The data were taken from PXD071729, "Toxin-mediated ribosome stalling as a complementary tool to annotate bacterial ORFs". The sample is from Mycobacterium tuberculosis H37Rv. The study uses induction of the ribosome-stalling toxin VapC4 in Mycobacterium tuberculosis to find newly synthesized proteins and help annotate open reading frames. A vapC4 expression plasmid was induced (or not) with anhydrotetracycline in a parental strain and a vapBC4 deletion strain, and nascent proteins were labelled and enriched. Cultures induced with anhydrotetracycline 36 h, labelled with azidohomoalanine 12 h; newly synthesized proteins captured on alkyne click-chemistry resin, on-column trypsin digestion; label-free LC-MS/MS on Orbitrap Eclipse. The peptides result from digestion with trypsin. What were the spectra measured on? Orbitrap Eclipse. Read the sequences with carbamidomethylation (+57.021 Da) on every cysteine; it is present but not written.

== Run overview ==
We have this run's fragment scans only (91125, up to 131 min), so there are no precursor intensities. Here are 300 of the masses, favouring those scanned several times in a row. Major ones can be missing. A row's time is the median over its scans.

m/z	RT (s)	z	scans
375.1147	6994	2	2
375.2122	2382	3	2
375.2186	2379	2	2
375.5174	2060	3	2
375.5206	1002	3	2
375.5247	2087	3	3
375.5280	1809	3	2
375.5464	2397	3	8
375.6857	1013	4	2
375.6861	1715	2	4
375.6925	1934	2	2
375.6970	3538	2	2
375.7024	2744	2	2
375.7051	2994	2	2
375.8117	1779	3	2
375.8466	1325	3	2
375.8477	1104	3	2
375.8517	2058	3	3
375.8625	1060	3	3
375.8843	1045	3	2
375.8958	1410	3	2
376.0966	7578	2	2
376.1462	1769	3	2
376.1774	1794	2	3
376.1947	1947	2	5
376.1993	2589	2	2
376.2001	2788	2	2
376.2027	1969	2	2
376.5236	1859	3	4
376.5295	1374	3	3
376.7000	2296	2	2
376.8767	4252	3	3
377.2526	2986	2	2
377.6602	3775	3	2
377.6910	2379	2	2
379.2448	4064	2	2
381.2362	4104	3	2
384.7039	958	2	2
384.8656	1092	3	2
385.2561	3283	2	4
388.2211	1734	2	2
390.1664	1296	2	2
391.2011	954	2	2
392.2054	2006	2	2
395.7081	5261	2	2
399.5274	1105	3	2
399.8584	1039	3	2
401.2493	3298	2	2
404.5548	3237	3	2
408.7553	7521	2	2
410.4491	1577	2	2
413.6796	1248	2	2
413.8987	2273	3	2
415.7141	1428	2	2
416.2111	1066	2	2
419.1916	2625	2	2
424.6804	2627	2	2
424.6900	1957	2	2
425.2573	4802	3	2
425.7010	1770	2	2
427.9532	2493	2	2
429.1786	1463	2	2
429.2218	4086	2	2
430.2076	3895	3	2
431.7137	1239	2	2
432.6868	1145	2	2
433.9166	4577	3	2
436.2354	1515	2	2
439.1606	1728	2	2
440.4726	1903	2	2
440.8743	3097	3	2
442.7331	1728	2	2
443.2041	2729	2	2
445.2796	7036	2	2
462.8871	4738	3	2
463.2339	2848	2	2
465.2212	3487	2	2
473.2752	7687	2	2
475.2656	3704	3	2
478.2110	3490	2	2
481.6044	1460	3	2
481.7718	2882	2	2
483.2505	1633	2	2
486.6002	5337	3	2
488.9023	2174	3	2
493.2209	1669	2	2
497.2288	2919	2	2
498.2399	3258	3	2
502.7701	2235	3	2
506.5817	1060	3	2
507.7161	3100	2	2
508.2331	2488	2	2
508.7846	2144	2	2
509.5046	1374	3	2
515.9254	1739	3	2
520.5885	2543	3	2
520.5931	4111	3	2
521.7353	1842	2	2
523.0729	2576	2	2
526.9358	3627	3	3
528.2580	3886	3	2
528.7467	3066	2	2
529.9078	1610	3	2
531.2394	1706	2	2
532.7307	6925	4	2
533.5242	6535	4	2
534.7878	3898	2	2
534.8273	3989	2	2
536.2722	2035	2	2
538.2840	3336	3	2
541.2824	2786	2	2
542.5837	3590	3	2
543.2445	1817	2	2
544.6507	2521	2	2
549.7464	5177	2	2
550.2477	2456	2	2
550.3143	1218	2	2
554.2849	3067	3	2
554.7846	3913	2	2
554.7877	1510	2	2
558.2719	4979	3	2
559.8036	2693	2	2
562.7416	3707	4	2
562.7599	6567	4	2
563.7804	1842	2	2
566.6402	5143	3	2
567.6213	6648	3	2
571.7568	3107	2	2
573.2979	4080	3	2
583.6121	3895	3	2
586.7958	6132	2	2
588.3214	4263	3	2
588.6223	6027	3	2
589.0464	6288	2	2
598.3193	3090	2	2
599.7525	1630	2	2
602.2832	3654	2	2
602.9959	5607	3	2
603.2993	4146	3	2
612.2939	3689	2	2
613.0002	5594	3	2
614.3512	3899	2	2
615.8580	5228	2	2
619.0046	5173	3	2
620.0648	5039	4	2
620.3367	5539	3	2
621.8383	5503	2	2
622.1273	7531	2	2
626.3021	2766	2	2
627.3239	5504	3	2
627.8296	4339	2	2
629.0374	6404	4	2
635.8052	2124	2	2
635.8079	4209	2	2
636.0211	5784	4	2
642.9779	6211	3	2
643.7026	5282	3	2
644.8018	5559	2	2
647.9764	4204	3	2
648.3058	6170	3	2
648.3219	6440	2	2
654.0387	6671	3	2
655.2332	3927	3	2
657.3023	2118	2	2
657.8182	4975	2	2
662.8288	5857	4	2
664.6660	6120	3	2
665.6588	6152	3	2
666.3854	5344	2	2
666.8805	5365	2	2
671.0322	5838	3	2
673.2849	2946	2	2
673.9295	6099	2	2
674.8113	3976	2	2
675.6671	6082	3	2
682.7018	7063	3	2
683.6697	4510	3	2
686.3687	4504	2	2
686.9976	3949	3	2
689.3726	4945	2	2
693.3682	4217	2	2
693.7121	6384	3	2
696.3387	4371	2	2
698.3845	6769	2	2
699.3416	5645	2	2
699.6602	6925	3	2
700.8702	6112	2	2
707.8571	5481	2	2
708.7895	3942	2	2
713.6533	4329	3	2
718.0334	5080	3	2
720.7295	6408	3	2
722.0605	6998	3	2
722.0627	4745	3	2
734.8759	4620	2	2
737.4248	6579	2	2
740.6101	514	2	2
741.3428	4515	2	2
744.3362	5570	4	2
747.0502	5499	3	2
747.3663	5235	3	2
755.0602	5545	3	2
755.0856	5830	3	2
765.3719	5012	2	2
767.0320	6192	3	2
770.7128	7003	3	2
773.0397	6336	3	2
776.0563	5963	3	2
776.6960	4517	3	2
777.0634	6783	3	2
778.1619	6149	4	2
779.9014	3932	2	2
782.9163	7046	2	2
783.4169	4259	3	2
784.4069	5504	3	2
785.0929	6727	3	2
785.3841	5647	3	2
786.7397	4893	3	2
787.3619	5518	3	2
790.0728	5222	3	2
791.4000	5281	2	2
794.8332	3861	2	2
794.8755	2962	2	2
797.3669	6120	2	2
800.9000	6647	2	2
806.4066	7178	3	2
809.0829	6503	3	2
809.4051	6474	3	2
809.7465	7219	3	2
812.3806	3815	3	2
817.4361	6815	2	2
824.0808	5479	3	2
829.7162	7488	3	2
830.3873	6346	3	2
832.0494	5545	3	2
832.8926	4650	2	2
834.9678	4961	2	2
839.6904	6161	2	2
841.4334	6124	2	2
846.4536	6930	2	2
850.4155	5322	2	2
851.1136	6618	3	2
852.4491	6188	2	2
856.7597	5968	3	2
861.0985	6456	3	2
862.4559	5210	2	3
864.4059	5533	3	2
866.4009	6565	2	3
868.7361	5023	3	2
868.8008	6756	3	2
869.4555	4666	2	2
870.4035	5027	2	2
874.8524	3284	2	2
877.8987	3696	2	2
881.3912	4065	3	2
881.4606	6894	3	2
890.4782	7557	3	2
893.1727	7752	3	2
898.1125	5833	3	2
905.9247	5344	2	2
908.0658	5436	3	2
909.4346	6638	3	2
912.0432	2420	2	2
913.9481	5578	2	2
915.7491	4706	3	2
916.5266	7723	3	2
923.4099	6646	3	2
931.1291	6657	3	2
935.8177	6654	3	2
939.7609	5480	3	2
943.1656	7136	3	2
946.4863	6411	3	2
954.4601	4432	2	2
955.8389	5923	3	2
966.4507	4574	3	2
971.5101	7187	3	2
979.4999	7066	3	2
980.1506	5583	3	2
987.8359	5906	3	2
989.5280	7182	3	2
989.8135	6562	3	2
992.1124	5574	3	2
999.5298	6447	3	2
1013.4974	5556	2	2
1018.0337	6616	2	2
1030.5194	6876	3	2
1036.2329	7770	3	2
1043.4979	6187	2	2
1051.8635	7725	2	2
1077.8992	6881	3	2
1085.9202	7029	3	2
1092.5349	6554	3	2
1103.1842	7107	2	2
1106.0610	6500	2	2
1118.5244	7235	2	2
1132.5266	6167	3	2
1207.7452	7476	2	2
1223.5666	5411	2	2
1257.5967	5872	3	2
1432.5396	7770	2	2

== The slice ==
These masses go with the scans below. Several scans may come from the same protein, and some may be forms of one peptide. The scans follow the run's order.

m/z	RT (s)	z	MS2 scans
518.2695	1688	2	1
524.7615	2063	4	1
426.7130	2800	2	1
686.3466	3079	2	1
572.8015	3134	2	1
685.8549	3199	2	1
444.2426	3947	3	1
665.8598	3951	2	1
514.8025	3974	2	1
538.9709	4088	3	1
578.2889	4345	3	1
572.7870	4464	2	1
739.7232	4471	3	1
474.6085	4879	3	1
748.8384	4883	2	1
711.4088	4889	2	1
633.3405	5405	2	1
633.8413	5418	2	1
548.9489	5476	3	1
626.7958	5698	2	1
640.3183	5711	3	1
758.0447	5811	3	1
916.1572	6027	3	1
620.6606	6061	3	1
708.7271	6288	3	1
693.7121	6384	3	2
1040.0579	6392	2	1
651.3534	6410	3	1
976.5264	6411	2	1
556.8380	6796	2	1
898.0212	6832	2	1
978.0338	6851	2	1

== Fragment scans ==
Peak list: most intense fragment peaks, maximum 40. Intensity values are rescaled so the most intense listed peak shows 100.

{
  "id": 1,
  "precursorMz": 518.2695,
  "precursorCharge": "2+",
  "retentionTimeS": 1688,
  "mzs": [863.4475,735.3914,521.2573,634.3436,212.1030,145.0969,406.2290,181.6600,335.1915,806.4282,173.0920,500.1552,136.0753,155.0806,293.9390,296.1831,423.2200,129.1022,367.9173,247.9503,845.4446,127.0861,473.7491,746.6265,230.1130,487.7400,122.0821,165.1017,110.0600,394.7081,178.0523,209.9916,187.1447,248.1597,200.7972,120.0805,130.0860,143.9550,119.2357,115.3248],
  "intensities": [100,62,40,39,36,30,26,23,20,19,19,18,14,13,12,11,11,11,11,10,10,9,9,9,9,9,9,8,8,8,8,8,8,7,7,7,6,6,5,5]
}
Peak labels:
248.1597,y2+ +TK
335.1915,y3+ +S
406.2290,y4+ +A
521.2573,y5+ +D
634.3436,y6+ +I
735.3914,y7+ +T
806.4282,y8+ +A
863.4475,y9+ +G
173.0920,b2+ +AT
230.1130,b3+ +G
129.1022,y1-H2O+
130.0860,y1-NH3+
394.7081,y8-H2O++
845.4446,y9-H2O+
423.2200,y9-H2O++
473.7491,y10-H2O++
155.0806,b2-H2O+
212.1030,b3-H2O+
145.0969,a2+
Leading candidate: ATGATIDASTK (99%)
Source protein: Transcriptional regulator ClgR (clgR, P9WMH7)

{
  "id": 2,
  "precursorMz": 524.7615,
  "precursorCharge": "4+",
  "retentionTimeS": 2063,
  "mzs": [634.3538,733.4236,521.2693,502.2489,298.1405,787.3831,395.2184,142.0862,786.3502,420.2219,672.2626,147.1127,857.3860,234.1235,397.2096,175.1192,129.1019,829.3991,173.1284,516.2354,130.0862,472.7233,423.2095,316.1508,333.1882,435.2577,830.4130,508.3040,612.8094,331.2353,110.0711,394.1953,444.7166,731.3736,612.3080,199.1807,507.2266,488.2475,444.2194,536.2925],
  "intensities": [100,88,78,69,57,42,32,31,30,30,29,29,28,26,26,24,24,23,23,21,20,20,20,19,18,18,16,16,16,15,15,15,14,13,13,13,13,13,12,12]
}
Peak labels:
147.1127,y1+ +K
423.2095,b3+ +RHE
129.1019,y1-H2O+
130.0862,y1-NH3+
502.2489,b4-H2O+
395.2184,a3+
110.0711,immonium H
Leading candidate: RHEPDGGVSFHHHEVVGAK with an M+1 precursor (35%)
Source protein: Probable poly(A) polymerase PcnA (Polynucleotide adenylyltransferase) (NTP polymerase) (RNA adenylating enzyme) (Poly(A) polymerase) (pcnA, L7N672), if the peptide is right

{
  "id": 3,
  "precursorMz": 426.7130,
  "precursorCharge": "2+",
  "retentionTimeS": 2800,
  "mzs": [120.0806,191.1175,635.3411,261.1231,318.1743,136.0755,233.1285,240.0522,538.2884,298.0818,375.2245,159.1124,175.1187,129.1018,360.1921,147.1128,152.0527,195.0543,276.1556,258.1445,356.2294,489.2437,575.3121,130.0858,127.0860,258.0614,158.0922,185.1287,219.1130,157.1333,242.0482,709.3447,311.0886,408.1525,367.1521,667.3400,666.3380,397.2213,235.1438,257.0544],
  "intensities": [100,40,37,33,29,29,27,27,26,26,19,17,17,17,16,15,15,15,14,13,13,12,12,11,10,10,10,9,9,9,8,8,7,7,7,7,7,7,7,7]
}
Peak labels:
175.1187,y1+ +R
666.3380,y5+
158.0922,a2+
136.0755,immonium Y
667.3400,y5+ isotope
Leading candidate: NAAAYWR with an M+1 precursor (35%)
Source protein: Hydroxyacyl-CoA dehydrogenase ChsB1 (chsB1, O53547), if the peptide is right

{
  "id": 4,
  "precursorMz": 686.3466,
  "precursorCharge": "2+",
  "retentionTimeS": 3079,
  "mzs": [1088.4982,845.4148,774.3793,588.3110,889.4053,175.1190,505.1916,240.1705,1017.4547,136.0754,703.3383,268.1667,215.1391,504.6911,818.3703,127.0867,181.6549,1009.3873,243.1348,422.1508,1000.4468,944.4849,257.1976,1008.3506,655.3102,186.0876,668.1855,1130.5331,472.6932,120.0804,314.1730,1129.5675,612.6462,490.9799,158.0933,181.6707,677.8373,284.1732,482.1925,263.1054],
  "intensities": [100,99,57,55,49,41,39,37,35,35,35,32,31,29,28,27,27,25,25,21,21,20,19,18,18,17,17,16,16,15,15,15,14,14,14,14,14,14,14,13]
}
Peak labels:
175.1190,y1+ +R
588.3110,y5+
703.3383,y6+ +N(deam)
774.3793,y7+ +A
845.4148,y8+ +A
944.4849,y9+ +V
1129.5675,y11+ +AN
243.1348,b2+ +LE
314.1730,b3+ +A
158.0933,y1-NH3+
215.1391,a2+
677.8373,parent-NH3++
Leading candidate: LEANVAAN(deam)GLQDR (99%)
Source protein: Conserved protein (Rv2955c, P95137)

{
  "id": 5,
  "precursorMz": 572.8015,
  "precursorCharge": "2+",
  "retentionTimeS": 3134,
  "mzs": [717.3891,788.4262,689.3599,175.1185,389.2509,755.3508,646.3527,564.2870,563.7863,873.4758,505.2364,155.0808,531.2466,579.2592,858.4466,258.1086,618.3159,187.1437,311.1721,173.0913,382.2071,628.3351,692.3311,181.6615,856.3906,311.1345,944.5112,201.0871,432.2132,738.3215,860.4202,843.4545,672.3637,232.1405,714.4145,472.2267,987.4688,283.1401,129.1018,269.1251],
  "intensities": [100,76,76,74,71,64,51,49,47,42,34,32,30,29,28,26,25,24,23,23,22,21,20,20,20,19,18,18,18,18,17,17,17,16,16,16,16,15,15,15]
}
Peak labels:
175.1185,y1+ +R
232.1405,y2+ +G
432.2132,y4+ +AE
646.3527,y6+ +TL
717.3891,y7+ +A
873.4758,y9+ +GV
944.5112,y10+ +A
201.0871,b2+ +EA
628.3351,y6-H2O+
311.1345,b4-H2O+
173.0913,a2+
564.2870,parent-NH3++
258.1086,AEG internal
Leading candidate: EAAGVATLAEGR (99%)
Source protein: Possible oxidoreductase (Rv2893, I6YEN3)
Probable second peptide in the scan: REWPADTIR (2+), giving y3+ 389.2509, b3+ 472.2267, y6+ 672.3637, b6+ 755.3508, b7+ 856.3906, y7+ 858.4466

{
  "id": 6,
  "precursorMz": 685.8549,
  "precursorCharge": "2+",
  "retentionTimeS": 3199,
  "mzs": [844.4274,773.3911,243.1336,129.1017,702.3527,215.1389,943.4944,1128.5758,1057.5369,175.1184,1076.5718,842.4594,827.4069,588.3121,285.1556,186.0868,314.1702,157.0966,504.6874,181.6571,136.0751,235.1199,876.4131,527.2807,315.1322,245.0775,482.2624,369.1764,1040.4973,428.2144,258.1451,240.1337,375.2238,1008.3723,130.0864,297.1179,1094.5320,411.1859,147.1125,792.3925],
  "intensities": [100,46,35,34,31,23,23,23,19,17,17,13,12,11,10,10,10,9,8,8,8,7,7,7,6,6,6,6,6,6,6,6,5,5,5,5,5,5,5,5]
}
Against scan 4, this peptide measures about 0.98 Da lighter. The peaks in common include that scan's b2+, b3+, y1+ and y5+. Shifted by that mass: that scan's y6+ to 702.3527, y7+ to 773.3911, y8+ to 844.4274, y9+ to 943.4944, y11+ to 1128.5758.
Peak labels:
175.1184,y1+ +R
588.3121,y5+
702.3527,y6+ +N
773.3911,y7+ +A
844.4274,y8+ +A
943.4944,y9+ +V
1057.5369,y10+ +N
1128.5758,y11+ +A
243.1336,b2+ +LE
314.1702,b3+ +A
428.2144,b4+ +N
527.2807,b5+ +V
827.4069,y8-NH3+
411.1859,b4-NH3+
215.1389,a2+
186.0868,AN internal
285.1556,ANV internal
297.1179,EAN-H2O internal
315.1322,EAN internal
Leading candidate: LEANVAANGLQDR (99%)
Source protein: Conserved protein (Rv2955c, P95137)

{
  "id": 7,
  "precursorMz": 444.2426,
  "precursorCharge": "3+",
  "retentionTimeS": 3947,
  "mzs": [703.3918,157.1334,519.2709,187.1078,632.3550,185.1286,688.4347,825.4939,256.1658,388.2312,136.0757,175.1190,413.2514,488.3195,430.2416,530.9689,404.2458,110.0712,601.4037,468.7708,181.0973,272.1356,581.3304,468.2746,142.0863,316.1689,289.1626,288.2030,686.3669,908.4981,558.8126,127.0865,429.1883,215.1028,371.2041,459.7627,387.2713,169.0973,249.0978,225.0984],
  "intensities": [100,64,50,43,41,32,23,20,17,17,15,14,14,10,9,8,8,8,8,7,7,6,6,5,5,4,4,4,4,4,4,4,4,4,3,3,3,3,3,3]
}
Peak labels:
175.1190,y1+ +R
288.2030,y2+ +L
387.2713,y3+ +V
488.3195,y4+ +T
601.4037,y5+ +L
688.4347,y6+ +S
825.4939,y7+ +H
413.2514,y7++
558.8126,y9++ +YQ
215.1028,b2+ +DV
404.2458,y7-H2O++
468.2746,y8-H2O++
468.7708,y8-NH3++
187.1078,a2+
429.1883,YQH internal
110.0712,immonium H
136.0757,immonium Y
Leading candidate: DVYQHSLTVLR (99%)
Source protein: Probable poly(A) polymerase PcnA (Polynucleotide adenylyltransferase) (NTP polymerase) (RNA adenylating enzyme) (Poly(A) polymerase) (pcnA, L7N672)

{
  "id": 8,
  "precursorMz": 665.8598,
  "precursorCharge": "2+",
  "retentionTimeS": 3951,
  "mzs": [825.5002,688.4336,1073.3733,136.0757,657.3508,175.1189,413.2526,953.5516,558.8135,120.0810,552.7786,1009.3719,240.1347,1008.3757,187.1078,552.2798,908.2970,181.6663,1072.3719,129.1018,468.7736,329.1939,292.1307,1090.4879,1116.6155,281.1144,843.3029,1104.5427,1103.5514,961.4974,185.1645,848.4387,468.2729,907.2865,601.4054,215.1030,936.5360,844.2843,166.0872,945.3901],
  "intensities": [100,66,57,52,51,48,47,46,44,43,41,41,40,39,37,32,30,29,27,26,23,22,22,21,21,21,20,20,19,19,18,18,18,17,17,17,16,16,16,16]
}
The same neutral mass as scan 7, at another charge and at about the same time. The peaks in common include that scan's b2+, y1+, y5+, y6+, y7+, y7++ and y9++.
Peak labels:
175.1189,y1+ +R
601.4054,y5+
688.4336,y6+ +S
825.5002,y7+ +H
413.2526,y7++
953.5516,y8+ +Q
1116.6155,y9+ +Y
558.8135,y9++
215.1030,b2+ +DV
936.5360,y8-NH3+
468.2729,y8-H2O++
468.7736,y8-NH3++
187.1078,a2+
657.3508,parent-NH3++
292.1307,YQ internal
136.0757,immonium Y
Leading candidate: DVYQHSLTVLR (99%)
Source protein: Probable poly(A) polymerase PcnA (Polynucleotide adenylyltransferase) (NTP polymerase) (RNA adenylating enzyme) (Poly(A) polymerase) (pcnA, L7N672)

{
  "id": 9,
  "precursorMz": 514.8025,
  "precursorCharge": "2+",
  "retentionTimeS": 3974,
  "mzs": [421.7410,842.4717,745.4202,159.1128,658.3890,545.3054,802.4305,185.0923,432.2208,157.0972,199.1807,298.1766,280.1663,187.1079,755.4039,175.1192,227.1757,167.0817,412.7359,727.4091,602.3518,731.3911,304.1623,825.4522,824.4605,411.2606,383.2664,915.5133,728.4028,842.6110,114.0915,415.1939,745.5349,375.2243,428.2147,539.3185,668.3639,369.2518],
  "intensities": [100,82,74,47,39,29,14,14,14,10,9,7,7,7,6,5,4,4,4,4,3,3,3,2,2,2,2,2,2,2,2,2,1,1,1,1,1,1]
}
Peak labels:
375.2243,y3+ +IDK
602.3518,y6+ +GGL
731.3911,y7+ +E
802.4305,y8+ +A
915.5133,y9+ +L
227.1757,b2+ +LL
199.1807,a2+
Leading candidate: LLAEGGLIDK (90%)
Source protein: Uncharacterized protein (Rv0756c, P71813)
Probable second peptide in the scan: SVPSLLQER (2+), giving y1+ 175.1192, b2+ 187.1079, y2+ 304.1623, y3+ 432.2208, y4+ 545.3054, y5+ 658.3890, y6+ 745.4202, y7+ 842.4717

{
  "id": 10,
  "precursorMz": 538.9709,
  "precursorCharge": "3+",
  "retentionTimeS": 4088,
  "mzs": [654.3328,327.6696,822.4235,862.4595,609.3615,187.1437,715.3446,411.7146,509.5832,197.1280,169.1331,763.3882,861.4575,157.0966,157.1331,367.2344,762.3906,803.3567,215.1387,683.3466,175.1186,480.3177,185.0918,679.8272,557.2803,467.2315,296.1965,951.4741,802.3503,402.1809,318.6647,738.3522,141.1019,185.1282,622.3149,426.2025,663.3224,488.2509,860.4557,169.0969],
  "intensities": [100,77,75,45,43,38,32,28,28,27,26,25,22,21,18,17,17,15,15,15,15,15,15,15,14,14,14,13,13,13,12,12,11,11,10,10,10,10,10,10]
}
Peak labels:
175.1186,y1+ +R
557.2803,y5+
654.3328,y6+ +P
327.6696,y6++
822.4235,y8+ +PA
411.7146,y8++
951.4741,y9+ +E
185.1282,b2+ +LA
480.3177,b5+ +PVV
318.6647,y6-H2O++
467.2315,y9-H2O++
157.1331,a2+
141.1019,AP-CO internal
169.0969,AP internal
169.1331,PV-CO internal
197.1280,PV internal
296.1965,PVV internal
367.2344,APVV internal
609.3615,PVVALE internal
Leading candidate: LAPVVALEPAPGTHSR (90%)
Source protein: Conserved protein (Rv2955c, P95137)

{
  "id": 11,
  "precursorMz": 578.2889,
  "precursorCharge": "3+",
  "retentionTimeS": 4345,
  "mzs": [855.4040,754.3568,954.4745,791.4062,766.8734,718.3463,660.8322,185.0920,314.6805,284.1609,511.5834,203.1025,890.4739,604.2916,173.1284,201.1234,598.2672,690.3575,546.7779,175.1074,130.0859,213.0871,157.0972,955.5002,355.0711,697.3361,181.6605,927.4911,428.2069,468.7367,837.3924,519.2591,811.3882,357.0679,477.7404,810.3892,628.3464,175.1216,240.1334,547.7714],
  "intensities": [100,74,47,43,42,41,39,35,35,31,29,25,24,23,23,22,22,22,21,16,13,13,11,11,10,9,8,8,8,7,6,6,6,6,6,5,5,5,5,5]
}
Peak labels:
175.1216,y1+ +R
314.6805,y5++
546.7779,y9++
604.2916,y10++ +D
660.8322,y11++ +L
718.3463,y12++ +D
766.8734,y13++ +P
511.5834,y13+++
810.3892,y14++ +S
201.1234,b2+ +LS
173.1284,a2+
Leading candidate: LSPDLDFTTDARPER (99%)
Source protein: Probable poly(A) polymerase PcnA (Polynucleotide adenylyltransferase) (NTP polymerase) (RNA adenylating enzyme) (Poly(A) polymerase) (pcnA, L7N672)

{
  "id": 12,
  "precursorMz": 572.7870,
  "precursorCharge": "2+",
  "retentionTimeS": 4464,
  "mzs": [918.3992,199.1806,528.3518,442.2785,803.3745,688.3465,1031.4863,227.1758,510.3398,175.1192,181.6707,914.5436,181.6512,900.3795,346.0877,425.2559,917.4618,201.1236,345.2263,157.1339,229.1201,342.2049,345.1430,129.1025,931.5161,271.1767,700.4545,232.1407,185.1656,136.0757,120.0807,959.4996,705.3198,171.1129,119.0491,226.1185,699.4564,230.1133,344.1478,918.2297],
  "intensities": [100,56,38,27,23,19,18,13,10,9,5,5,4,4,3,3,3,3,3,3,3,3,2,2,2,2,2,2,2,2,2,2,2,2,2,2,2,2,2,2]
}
Peak labels:
175.1192,y1+ +R
232.1407,y2+ +G
345.2263,y3+ +L
442.2785,y4+ +P
688.3465,y6+ +DM
803.3745,y7+ +D
918.3992,y8+ +D
1031.4863,y9+ +L
227.1758,b2+ +LL
342.2049,b3+ +D
425.2559,y4-NH3+
199.1806,a2+
171.1129,LG internal
201.1236,LD-CO internal
229.1201,LD internal
344.1478,LDD internal
346.0877,DDD internal
Leading candidate: LLDDDMPLGR (99%)
Source protein: Uncharacterized protein (Rv0756c, P71813)

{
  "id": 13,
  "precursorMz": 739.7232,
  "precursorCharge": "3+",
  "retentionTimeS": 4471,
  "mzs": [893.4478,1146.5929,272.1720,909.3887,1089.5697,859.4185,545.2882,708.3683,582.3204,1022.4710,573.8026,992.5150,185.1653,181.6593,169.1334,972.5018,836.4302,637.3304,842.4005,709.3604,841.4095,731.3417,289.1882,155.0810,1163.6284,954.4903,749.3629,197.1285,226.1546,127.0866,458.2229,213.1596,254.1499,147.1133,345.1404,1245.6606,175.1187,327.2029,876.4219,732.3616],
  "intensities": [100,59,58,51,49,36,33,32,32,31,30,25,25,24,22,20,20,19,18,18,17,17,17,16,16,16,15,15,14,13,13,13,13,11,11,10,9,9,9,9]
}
Peak labels:
147.1133,y1+ +K
289.1882,y3+ +AA
637.3304,y6+ +NYA
708.3683,y7+ +A
836.4302,y8+ +Q
893.4478,y9+ +G
992.5150,y10+ +V
1089.5697,y11+ +P
545.2882,y11++
1146.5929,y12+ +G
573.8026,y12++
1245.6606,y13+ +V
213.1596,b2+ +LV
327.2029,b3+ +N
859.4185,b9+
972.5018,b10+ +L
876.4219,y9-NH3+
841.4095,b9-H2O+
954.4903,b10-H2O+
185.1653,a2+
127.0866,GP-CO internal
155.0810,GP internal
169.1334,PV-CO internal
197.1285,PV internal
254.1499,VGP internal
345.1404,SEAG internal
Leading candidate: LVNTSSEAGLVGPVGQANYAAAK (99%)
Source protein: Hydroxyacyl-CoA dehydrogenase ChsB1 (chsB1, O53547)

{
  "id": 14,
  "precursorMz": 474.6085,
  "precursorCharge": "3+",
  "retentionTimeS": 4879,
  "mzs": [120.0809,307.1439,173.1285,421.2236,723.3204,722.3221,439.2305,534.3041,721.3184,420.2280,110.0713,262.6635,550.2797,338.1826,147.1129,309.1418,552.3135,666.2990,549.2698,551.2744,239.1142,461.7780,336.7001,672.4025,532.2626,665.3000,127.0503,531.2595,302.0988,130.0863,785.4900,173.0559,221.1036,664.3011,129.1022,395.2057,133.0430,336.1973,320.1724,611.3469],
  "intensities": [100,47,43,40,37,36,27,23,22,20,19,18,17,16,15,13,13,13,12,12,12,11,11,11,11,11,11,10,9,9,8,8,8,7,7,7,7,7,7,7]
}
Peak labels:
147.1129,y1+ +K
672.4025,y7+
336.7001,y7++
785.4900,y8+ +L
461.7780,y9++ +H
611.3469,y12++ +DAI
129.1022,y1-H2O+
130.0863,y1-NH3+
173.1285,a2+
110.0713,immonium H
Leading candidate: SLDAIHLAAAAQIK (90%)
Source protein: Ribonuclease VapC47 (vapC47, P9WF49)
Probable second peptide in the scan: SLHTLFGDELCK (3+), giving y2+ 307.1439, b3+ 338.1826, y3+ 420.2280, b4+ 439.2305, y4+ 549.2698, b5+ 552.3135, y5+ 664.3011, y6+ 721.3184

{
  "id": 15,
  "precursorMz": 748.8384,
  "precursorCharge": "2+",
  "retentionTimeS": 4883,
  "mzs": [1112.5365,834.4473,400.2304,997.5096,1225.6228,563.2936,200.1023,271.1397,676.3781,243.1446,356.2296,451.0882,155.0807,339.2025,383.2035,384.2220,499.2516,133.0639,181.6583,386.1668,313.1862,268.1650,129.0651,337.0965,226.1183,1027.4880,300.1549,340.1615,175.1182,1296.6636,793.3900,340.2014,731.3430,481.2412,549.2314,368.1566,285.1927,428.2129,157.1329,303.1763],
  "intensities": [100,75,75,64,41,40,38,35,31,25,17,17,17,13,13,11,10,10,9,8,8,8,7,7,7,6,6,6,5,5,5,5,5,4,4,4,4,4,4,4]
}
Peak labels:
175.1182,y1+ +R
793.3900,y7+
1027.4880,y9+ +SF
Leading candidate: DPEQSFSATDLMR (90%)
Source protein: Hydroxyacyl-CoA dehydrogenase ChsB1 (chsB1, O53547)
Probable second peptide in the scan: AGAALDYSALYPAGR (2+), giving b2+ 129.0651, b3+ 200.1023, b4+ 271.1397, y3+ 303.1763, b5+ 384.2220, y4+ 400.2304, b6+ 499.2516, y5+ 563.2936, y6+ 676.3781, y8+ 834.4473, y9+ 997.5096, y10+ 1112.5365, y11+ 1225.6228, y12+ 1296.6636

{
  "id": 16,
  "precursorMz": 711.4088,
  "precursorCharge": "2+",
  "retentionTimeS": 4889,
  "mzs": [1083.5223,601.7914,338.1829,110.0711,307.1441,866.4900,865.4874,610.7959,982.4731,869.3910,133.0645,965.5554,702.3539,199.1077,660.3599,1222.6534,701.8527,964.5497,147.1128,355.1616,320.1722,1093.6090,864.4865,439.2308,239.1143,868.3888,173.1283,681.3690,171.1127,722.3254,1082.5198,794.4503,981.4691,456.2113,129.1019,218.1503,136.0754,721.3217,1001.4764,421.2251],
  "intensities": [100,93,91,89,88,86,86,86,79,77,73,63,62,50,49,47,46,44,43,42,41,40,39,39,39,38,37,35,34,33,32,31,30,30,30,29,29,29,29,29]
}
Peak labels:
147.1128,y1+ +K
129.1019,y1-H2O+
173.1283,a2+
110.0711,immonium H
Leading candidate: SLDAIHLAAAAQIK (60%)
Source protein: Ribonuclease VapC47 (vapC47, P9WF49), if the peptide is right
Probable second peptide in the scan: SLHTLFGDELCK (2+), giving y2+ 307.1441, b3+ 338.1829, b4+ 439.2308, y6+ 721.3217, y7+ 868.3888, y8+ 981.4691, y9+ 1082.5198

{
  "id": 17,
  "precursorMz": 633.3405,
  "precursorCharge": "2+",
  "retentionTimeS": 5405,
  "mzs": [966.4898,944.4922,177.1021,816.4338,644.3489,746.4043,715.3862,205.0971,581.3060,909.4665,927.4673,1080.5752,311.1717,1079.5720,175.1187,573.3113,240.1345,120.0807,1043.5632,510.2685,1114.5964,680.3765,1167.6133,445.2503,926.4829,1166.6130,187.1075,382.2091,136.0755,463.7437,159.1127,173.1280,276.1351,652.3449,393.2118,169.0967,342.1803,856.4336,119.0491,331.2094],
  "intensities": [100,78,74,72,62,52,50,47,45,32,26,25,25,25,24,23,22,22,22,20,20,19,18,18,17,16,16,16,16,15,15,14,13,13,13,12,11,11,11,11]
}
Peak labels:
175.1187,y1+ +R
746.4043,y6+
909.4665,y7+ +Y
966.4898,y8+ +G
1079.5720,y9+ +L
1166.6130,y10+ +S
187.1075,b2+ +VS
169.0967,b2-H2O+
159.1127,a2+
136.0755,immonium Y
1080.5752,y9+ isotope
1167.6133,y10+ isotope
Leading candidate: VSLGYLSEIER (99%)
Source protein: Transcriptional regulator ClgR (clgR, P9WMH7)
Probable second peptide in the scan: GFAPAAAAQAVQTAAQNGVR (3+), giving b2+ 205.0971, b3+ 276.1351, y3+ 331.2094, y4+ 445.2503, y5+ 573.3113, y6+ 644.3489, y7+ 715.3862, y8+ 816.4338, b10+ 856.4336, y9+ 944.4922, y10+ 1043.5632, y11+ 1114.5964

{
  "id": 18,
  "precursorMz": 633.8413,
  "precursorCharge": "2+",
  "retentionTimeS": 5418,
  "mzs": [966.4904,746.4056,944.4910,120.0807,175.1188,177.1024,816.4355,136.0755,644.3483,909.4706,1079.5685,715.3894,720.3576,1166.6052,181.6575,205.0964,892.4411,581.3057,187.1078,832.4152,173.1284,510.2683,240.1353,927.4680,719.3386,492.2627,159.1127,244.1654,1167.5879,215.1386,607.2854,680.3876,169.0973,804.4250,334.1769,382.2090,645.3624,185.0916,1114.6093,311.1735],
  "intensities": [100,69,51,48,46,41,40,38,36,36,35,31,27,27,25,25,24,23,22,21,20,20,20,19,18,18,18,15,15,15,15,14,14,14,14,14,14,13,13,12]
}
Peak labels:
175.1188,y1+ +R
746.4056,y6+
909.4706,y7+ +Y
966.4904,y8+ +G
1079.5685,y9+ +L
1166.6052,y10+ +S
187.1078,b2+ +VS
892.4411,y7-NH3+
169.0973,b2-H2O+
159.1127,a2+
334.1769,LGY internal
136.0755,immonium Y
Leading candidate: VSLGYLSEIER with an M+1 precursor (99%)
Source protein: Transcriptional regulator ClgR (clgR, P9WMH7)

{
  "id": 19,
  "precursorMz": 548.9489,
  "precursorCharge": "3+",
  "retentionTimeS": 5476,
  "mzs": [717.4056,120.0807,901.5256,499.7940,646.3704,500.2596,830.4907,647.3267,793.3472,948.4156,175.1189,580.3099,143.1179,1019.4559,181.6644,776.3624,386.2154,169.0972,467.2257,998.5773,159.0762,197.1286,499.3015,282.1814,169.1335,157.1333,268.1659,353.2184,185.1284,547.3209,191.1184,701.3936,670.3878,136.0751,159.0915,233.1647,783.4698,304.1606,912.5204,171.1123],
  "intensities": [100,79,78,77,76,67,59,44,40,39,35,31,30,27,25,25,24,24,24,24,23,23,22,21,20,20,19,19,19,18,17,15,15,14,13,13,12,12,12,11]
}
Peak labels:
175.1189,y1+ +R
500.2596,y5+
647.3267,y6+ +F
776.3624,y7+ +E
948.4156,y9+ +GD
1019.4559,y10+ +A
171.1123,b2+ +AV
143.1179,a2+
120.0807,immonium F
Leading candidate: AVGLTALAGDEFGNGPR (90%)
Source protein: PPE family protein PPE4 (PPE4, P9WI43)
Probable second peptide in the scan: VPALAFLPNR (2+), giving b2+ 197.1286, b3+ 268.1659, y3+ 386.2154, y4+ 499.3015, y5+ 646.3704, y6+ 717.4056, y7+ 830.4907, y8+ 901.5256, y9+ 998.5773

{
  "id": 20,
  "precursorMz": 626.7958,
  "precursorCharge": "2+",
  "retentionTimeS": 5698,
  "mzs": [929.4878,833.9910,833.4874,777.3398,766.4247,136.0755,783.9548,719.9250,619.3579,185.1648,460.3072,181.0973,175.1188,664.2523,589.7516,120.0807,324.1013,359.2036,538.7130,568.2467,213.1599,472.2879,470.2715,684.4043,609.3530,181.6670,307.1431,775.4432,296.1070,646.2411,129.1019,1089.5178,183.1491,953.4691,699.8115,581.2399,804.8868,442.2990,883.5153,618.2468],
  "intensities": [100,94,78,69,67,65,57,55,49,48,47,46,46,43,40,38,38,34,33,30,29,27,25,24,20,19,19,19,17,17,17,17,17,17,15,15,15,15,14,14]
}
Peak labels:
175.1188,y1+ +R
359.2036,y3+ +PS
472.2879,y4+ +I
619.3579,y5+ +F
766.4247,y6+ +F
929.4878,y7+ +Y
1089.5178,y8+ +C
324.1013,b2+ +YC
296.1070,a2+
120.0807,immonium F
136.0755,immonium Y
Leading candidate: YCYFFIPSR (99%)
Source protein: Conserved protein (Rv2955c, P95137)

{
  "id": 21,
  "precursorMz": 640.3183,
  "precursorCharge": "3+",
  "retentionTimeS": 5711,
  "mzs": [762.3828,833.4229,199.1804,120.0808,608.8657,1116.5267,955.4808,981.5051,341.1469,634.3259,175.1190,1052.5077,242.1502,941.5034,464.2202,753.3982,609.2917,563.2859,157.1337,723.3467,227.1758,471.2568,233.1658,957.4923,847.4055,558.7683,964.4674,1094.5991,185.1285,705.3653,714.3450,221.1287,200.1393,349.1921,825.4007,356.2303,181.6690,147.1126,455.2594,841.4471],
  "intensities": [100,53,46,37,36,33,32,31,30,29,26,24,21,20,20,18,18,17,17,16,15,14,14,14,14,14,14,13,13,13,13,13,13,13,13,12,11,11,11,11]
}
Peak labels:
147.1126,y1+ +K
349.1921,y3+ +MA
464.2202,y4+ +D
563.2859,y5+ +V
634.3259,y6+ +A
705.3653,y7+ +A
762.3828,y8+ +G
833.4229,y9+ +A
964.4674,y10+ +M
242.1502,b3+ +AGL
455.2594,b6+ +AAA
841.4471,b10+
955.4808,b11+ +N
200.1393,y2-H2O+
Leading candidate: AGLAAADTGLNMAGAAVDMAK (99%)
Source protein: Uncharacterized protein (Rv0756c, P71813)

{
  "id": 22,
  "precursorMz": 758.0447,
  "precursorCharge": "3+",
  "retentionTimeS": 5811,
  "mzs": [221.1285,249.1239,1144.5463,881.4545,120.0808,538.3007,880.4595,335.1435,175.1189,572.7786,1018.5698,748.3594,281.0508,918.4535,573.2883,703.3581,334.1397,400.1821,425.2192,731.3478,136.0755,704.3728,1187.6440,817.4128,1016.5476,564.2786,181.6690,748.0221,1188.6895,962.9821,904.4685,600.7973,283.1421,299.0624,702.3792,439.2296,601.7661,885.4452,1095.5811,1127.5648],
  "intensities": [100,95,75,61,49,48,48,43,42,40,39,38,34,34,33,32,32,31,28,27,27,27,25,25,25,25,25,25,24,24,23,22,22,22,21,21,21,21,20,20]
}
Peak labels: nothing assigned
Leading candidate: no peptide assigned

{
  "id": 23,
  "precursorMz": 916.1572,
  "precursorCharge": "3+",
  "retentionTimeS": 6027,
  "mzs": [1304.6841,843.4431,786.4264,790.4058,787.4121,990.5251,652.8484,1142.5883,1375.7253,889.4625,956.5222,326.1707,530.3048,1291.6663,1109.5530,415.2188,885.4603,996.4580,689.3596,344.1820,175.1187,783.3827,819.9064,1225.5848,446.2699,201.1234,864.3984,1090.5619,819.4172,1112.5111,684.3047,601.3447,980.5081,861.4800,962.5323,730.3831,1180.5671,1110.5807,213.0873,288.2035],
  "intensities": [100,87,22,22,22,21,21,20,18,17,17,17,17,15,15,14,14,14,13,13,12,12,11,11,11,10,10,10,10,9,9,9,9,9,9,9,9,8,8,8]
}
Peak labels: nothing assigned
Leading candidate: not identified

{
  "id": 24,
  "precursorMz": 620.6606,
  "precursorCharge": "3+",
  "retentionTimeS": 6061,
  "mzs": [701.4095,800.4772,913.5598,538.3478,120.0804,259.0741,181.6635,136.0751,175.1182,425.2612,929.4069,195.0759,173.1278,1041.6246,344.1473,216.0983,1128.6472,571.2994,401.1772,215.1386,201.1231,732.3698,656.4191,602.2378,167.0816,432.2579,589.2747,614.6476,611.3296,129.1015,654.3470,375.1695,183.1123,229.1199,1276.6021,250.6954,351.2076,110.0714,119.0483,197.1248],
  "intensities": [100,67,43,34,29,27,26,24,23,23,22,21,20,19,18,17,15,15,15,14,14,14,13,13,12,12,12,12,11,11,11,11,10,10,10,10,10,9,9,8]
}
Peak labels:
175.1182,y1+ +R
425.2612,y3+ +HL
538.3478,y4+ +L
701.4095,y5+ +Y
351.2076,y5++
800.4772,y6+ +V
913.5598,y7+ +L
1041.6246,y8+ +Q
1128.6472,y9+ +S
259.0741,b2-NH3+
929.4069,b8-H2O+
173.1278,IS-CO internal
183.1123,IS-H2O internal
201.1231,IS internal
216.0983,SQ internal
229.1199,ID internal
344.1473,IDD internal
110.0714,immonium H
136.0751,immonium Y
Leading candidate: QM(ox)IDDISQLVYLHLR (99%)
Source protein: Probable poly(A) polymerase PcnA (Polynucleotide adenylyltransferase) (NTP polymerase) (RNA adenylating enzyme) (Poly(A) polymerase) (pcnA, L7N672)

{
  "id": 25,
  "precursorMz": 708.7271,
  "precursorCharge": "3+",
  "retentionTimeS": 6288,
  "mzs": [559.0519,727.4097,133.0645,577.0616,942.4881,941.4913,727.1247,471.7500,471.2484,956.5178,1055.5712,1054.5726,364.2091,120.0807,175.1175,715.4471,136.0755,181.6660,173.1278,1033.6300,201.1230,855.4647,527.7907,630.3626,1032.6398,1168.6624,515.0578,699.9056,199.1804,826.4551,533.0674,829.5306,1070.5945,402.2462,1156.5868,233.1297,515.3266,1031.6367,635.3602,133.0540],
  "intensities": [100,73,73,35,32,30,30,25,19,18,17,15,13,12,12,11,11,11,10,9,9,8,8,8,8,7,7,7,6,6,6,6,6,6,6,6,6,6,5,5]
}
Peak labels:
175.1175,y1+ +R
630.3626,y6+
727.4097,y7+ +P
364.2091,y7++
855.4647,y8+ +Q
956.5178,y9+ +T
826.4551,b8+
941.4913,b9+ +D
471.2484,b9++
1054.5726,b10+ +L
527.7907,b10++
233.1297,a2+
471.7500,b9++ isotope
942.4881,b9+ isotope
1055.5712,b10+ isotope
Leading candidate: M(ox)LRPGGVVDLLTQPGGLLDR with an M+1 precursor (90%)
Source protein: Uncharacterized protein (Rv0756c, P71813)

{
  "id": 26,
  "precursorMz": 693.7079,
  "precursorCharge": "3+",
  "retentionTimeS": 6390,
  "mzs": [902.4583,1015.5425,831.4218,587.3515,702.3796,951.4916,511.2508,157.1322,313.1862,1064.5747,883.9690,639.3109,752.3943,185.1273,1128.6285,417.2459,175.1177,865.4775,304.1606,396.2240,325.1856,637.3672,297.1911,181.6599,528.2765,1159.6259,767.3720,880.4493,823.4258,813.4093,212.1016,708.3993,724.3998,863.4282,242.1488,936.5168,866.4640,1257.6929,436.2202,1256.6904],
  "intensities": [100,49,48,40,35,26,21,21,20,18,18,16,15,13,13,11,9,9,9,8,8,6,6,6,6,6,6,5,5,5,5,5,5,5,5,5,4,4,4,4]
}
Peak labels:
175.1177,y1+ +R
304.1606,y2+ +E
417.2459,y3+ +I
587.3515,y5+ +GL
702.3796,y6+ +D
831.4218,y7+ +E
902.4583,y8+ +A
1015.5425,y9+ +L
1128.6285,y10+ +L
1256.6904,y11+ +Q
883.9690,y17++
185.1273,b2+ +AL
313.1862,b3+ +Q
637.3672,b7+
708.3993,b8+ +A
823.4258,b9+ +D
951.4916,b10+ +Q
1064.5747,b11+ +L
813.4093,y7-H2O+
157.1322,a2+
212.1016,PGG internal
242.1488,LQ internal
325.1856,PGGL internal
396.2240,LQPG internal
511.2508,PGGLAD internal
1257.6929,y11+ isotope
Leading candidate: ALQPGGLADQLLAEDGLIER (99%)
Source protein: Uncharacterized protein (Rv0756c, P71813)

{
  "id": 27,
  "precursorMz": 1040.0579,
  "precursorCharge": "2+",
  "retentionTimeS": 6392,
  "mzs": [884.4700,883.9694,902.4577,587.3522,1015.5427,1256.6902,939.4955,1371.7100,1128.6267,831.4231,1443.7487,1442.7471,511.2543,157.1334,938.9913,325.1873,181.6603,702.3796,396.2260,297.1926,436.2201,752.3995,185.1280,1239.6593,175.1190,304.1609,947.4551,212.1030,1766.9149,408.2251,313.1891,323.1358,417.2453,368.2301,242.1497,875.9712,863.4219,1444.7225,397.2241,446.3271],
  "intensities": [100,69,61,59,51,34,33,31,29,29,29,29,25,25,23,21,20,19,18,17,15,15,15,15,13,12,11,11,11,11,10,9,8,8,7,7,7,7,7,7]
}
Same neutral mass as scan 26, at another charge and at about the same time. Recurring here: that scan's y5+, y6+, y7+, y8+, y9+, y10+, y11+ and y17++.
Peak labels:
175.1190,y1+ +R
304.1609,y2+ +E
417.2453,y3+ +I
587.3522,y5+ +GL
702.3796,y6+ +D
831.4231,y7+ +E
902.4577,y8+ +A
1015.5427,y9+ +L
1128.6267,y10+ +L
1256.6902,y11+ +Q
1371.7100,y12+ +D
1442.7471,y13+ +A
1766.9149,y17+
883.9694,y17++
185.1280,b2+ +AL
313.1891,b3+ +Q
1239.6593,y11-NH3+
938.9913,y18-H2O++
157.1334,a2+
212.1030,PGG internal
242.1497,LQ internal
325.1873,PGGL internal
396.2260,LQPG internal
511.2543,PGGLAD internal
884.4700,y17++ isotope
939.4955,y18-H2O++ isotope
1443.7487,y13+ isotope
Leading candidate: ALQPGGLADQLLAEDGLIER (99%)
Source protein: Uncharacterized protein (Rv0756c, P71813)

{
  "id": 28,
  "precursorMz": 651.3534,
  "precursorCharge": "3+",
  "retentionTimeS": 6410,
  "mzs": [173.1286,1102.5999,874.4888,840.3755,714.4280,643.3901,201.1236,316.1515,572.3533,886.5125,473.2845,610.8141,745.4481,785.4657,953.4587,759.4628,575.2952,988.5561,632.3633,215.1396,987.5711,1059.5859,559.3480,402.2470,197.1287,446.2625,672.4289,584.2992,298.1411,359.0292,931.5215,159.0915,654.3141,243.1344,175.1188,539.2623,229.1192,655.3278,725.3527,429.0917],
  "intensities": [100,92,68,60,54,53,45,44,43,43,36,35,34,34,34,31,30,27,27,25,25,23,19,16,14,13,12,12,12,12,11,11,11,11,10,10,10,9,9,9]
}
Peak labels:
175.1188,y1+ +R
402.2470,y3+ +LN
473.2845,y4+ +A
572.3533,y5+ +V
643.3901,y6+ +A
714.4280,y7+ +A
785.4657,y8+ +A
886.5125,y9+ +T
298.1411,b3+ +PEA
654.3141,b6+ +VQE
725.3527,b7+ +A
840.3755,b8+ +D
953.4587,b9+ +L
Leading candidate: PEAVQEADLLTAAAVALNR (99%)
Source protein: Probable poly(A) polymerase PcnA (Polynucleotide adenylyltransferase) (NTP polymerase) (RNA adenylating enzyme) (Poly(A) polymerase) (pcnA, L7N672)
Probable second peptide in the scan: SLDLDSIIAEVK (2+), giving b2+ 201.1236, b3+ 316.1515, y4+ 446.2625, y5+ 559.3480, y6+ 672.4289, y7+ 759.4628, y8+ 874.4888, y9+ 987.5711, y10+ 1102.5999

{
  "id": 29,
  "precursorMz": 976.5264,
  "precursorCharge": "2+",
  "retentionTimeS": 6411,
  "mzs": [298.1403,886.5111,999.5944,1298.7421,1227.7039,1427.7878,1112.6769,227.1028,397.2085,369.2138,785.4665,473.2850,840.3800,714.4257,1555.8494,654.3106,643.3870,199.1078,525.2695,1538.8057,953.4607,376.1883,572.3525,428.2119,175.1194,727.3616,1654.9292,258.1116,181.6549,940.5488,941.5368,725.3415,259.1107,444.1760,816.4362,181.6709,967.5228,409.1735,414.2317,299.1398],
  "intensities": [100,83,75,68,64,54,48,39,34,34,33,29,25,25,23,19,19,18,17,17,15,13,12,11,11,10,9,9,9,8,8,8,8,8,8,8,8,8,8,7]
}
The same neutral mass as scan 28, at another charge and at about the same time. The peaks in common include scan 28's b9+, y1+, y4+, y5+, y6+, y7+, y8+ and y9+.
Peak labels:
175.1194,y1+ +R
473.2850,y4+ +ALN
572.3525,y5+ +V
643.3870,y6+ +A
714.4257,y7+ +A
785.4665,y8+ +A
886.5111,y9+ +T
999.5944,y10+ +L
1112.6769,y11+ +L
1227.7039,y12+ +D
1298.7421,y13+ +A
1427.7878,y14+ +E
1555.8494,y15+ +Q
1654.9292,y16+ +V
227.1028,b2+ +PE
298.1403,b3+ +A
397.2085,b4+ +V
525.2695,b5+ +Q
654.3106,b6+ +E
725.3415,b7+ +A
840.3800,b8+ +D
953.4607,b9+ +L
1538.8057,y15-NH3+
199.1078,a2+
369.2138,a4+
967.5228,parent-H2O++
428.2119,EAVQ internal
444.1760,QEAD internal
Leading candidate: PEAVQEADLLTAAAVALNR (99%)
Source protein: Probable poly(A) polymerase PcnA (Polynucleotide adenylyltransferase) (NTP polymerase) (RNA adenylating enzyme) (Poly(A) polymerase) (pcnA, L7N672)

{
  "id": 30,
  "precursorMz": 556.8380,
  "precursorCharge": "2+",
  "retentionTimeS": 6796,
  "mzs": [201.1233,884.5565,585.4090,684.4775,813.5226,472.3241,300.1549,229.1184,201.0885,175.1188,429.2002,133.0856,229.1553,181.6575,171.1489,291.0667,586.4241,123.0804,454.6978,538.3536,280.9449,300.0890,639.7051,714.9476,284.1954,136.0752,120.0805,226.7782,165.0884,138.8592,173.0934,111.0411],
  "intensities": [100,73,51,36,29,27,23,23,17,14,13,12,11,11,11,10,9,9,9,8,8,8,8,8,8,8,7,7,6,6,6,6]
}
Peak labels:
175.1188,y1+ +R
472.3241,y4+ +ALL
585.4090,y5+ +I
684.4775,y6+ +V
813.5226,y7+ +E
884.5565,y8+ +A
229.1184,b2+ +DI
300.1549,b3+ +A
429.2002,b4+ +E
201.1233,a2+
173.0934,AE-CO internal
201.0885,AE internal
284.1954,VIA internal
Leading candidate: DIAEVIALLR (99%)
Source protein: Possible oxidoreductase (Rv2893, I6YEN3)

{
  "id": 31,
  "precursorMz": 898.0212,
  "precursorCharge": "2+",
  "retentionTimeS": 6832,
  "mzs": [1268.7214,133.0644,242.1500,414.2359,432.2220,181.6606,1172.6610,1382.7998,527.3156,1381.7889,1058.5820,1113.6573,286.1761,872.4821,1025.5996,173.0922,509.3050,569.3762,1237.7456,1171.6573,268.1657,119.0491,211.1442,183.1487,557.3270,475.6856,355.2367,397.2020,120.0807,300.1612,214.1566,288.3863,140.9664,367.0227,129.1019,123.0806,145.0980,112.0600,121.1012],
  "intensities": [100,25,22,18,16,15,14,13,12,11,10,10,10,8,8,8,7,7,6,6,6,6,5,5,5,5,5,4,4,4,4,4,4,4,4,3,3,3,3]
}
Peak labels:
432.2220,y4+
872.4821,y8+
1058.5820,y10+ +SV
1171.6573,y11+ +L
1268.7214,y12+ +P
1381.7889,y13+ +L
173.0922,b2+ +TA
286.1761,b3+ +L
414.2359,b4+ +Q
527.3156,b5+ +L
268.1657,b3-H2O+
397.2020,b4-NH3+
509.3050,b5-H2O+
145.0980,a2+
183.1487,LP-CO internal
211.1442,LP internal
214.1566,LQ-CO internal
242.1500,LQ internal
355.2367,LQL internal
1382.7998,y13+ isotope
Leading candidate: TALQLPLSVVLIDAGER (99%)
Source protein: Transcriptional regulator ClgR (clgR, P9WMH7)

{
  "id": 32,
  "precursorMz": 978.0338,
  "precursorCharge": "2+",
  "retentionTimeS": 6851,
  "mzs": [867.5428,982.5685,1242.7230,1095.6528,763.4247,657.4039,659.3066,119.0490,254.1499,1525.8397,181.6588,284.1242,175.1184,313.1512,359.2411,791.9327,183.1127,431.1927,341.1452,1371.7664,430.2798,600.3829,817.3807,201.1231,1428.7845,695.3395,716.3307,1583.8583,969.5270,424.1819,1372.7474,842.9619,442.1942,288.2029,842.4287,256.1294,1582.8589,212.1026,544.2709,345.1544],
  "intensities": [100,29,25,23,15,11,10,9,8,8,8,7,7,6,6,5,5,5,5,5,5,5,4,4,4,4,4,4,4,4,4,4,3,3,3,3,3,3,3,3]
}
Peak labels:
175.1184,y1+ +R
288.2029,y2+ +L
359.2411,y3+ +A
430.2798,y4+ +A
600.3829,y6+ +GL
657.4039,y7+ +G
867.5428,y9+ +PL
982.5685,y10+ +D
1095.6528,y11+ +L
1242.7230,y12+ +F
1371.7664,y13+ +E
1428.7845,y14+ +G
1525.8397,y15+ +P
763.4247,y15++
1582.8589,y16+ +G
791.9327,y16++
201.1231,b2+ +VT
183.1127,b2-H2O+
254.1499,b3-H2O+
695.3395,b8-H2O+
969.5270,parent-NH3++
212.1026,GPG internal
256.1294,TGP internal
284.1242,PGE internal
313.1512,TGPG internal
341.1452,GPGE internal
431.1927,PGEF internal
659.3066,PGEFLD internal
1583.8583,y16+ isotope
Leading candidate: VTATGPGEFLDPLGGLAALR (99%)
Source protein: Probable poly(A) polymerase PcnA (Polynucleotide adenylyltransferase) (NTP polymerase) (RNA adenylating enzyme) (Poly(A) polymerase) (pcnA, L7N672)

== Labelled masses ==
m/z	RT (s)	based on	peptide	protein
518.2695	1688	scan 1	ATGATIDASTK	clgR
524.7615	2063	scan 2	RHEPDGGVSFHHHEVVGAK with an M+1 precursor (only a guess)	pcnA, if the peptide is right
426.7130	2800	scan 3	NAAAYWR with an M+1 precursor (only a guess)	chsB1, if the peptide is right
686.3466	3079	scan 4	LEANVAAN(deam)GLQDR	Conserved protein (P95137)
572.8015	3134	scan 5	EAAGVATLAEGR	Possible oxidoreductase (I6YEN3)
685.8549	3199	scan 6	LEANVAANGLQDR	Conserved protein (P95137)
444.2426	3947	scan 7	DVYQHSLTVLR	pcnA
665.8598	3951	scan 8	DVYQHSLTVLR	pcnA
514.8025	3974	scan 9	LLAEGGLIDK	Uncharacterized protein (P71813)
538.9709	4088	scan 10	LAPVVALEPAPGTHSR	Conserved protein (P95137)
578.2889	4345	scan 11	LSPDLDFTTDARPER	pcnA
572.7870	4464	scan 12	LLDDDMPLGR	Uncharacterized protein (P71813)
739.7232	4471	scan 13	LVNTSSEAGLVGPVGQANYAAAK	chsB1
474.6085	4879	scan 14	SLDAIHLAAAAQIK	vapC47
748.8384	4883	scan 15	DPEQSFSATDLMR	chsB1
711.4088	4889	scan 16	SLDAIHLAAAAQIK (uncertain)	vapC47, if the peptide is right
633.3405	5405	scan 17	VSLGYLSEIER	clgR
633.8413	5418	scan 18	VSLGYLSEIER with an M+1 precursor	clgR
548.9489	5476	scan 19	AVGLTALAGDEFGNGPR	PPE4
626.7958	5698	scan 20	YCYFFIPSR	Conserved protein (P95137)
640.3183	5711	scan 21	AGLAAADTGLNMAGAAVDMAK	Uncharacterized protein (P71813)
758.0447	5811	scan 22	no label	-
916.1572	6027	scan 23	no label	-
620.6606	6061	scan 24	QM(ox)IDDISQLVYLHLR	pcnA
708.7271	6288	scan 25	M(ox)LRPGGVVDLLTQPGGLLDR with an M+1 precursor	Uncharacterized protein (P71813)
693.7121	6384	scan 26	ALQPGGLADQLLAEDGLIER	Uncharacterized protein (P71813)
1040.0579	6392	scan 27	ALQPGGLADQLLAEDGLIER	Uncharacterized protein (P71813)
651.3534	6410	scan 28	PEAVQEADLLTAAAVALNR	pcnA
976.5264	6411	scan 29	PEAVQEADLLTAAAVALNR	pcnA
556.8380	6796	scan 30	DIAEVIALLR	Possible oxidoreductase (I6YEN3)
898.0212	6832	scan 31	TALQLPLSVVLIDAGER	clgR
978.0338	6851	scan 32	VTATGPGEFLDPLGGLAALR	pcnA

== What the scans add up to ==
- Scans 1, 17, 18 and 31: 3 peptides of Transcriptional regulator ClgR (clgR, P9WMH7). These scans cover residues 33-43, 58-74 and 90-100 of its 112 residues.
- Scans 4, 6, 10 and 20: 3 peptides of Conserved protein (Rv2955c, P95137). These scans cover residues 148-176 and 311-319 of its 321 residues.
- Scans 5 and 30: 2 peptides of Possible oxidoreductase (Rv2893, I6YEN3). These scans cover residues 89-100 and 314-323 of its 325 residues.
- Scans 7, 8, 11, 24, 28, 29 and 32: 5 peptides of Probable poly(A) polymerase PcnA (Polynucleotide adenylyltransferase) (NTP polymerase) (RNA adenylating enzyme) (Poly(A) polymerase) (pcnA, L7N672). These scans cover residues 2-20, 54-68, 142-161, 267-277 and 339-353 of its 480 residues. Scan 2 may belong here too.
- Scans 9, 12, 21, 25, 26 and 27: 5 peptides of Uncharacterized protein (Rv0756c, P71813). These scans cover residues 17-37, 71-80, 91-110, 121-140 and 151-160 of its 241 residues.
- Scans 13 and 15: 2 peptides of Hydroxyacyl-CoA dehydrogenase ChsB1 (chsB1, O53547). These scans cover residues 163-185 and 304-316 of its 317 residues. Scan 3 may belong here too.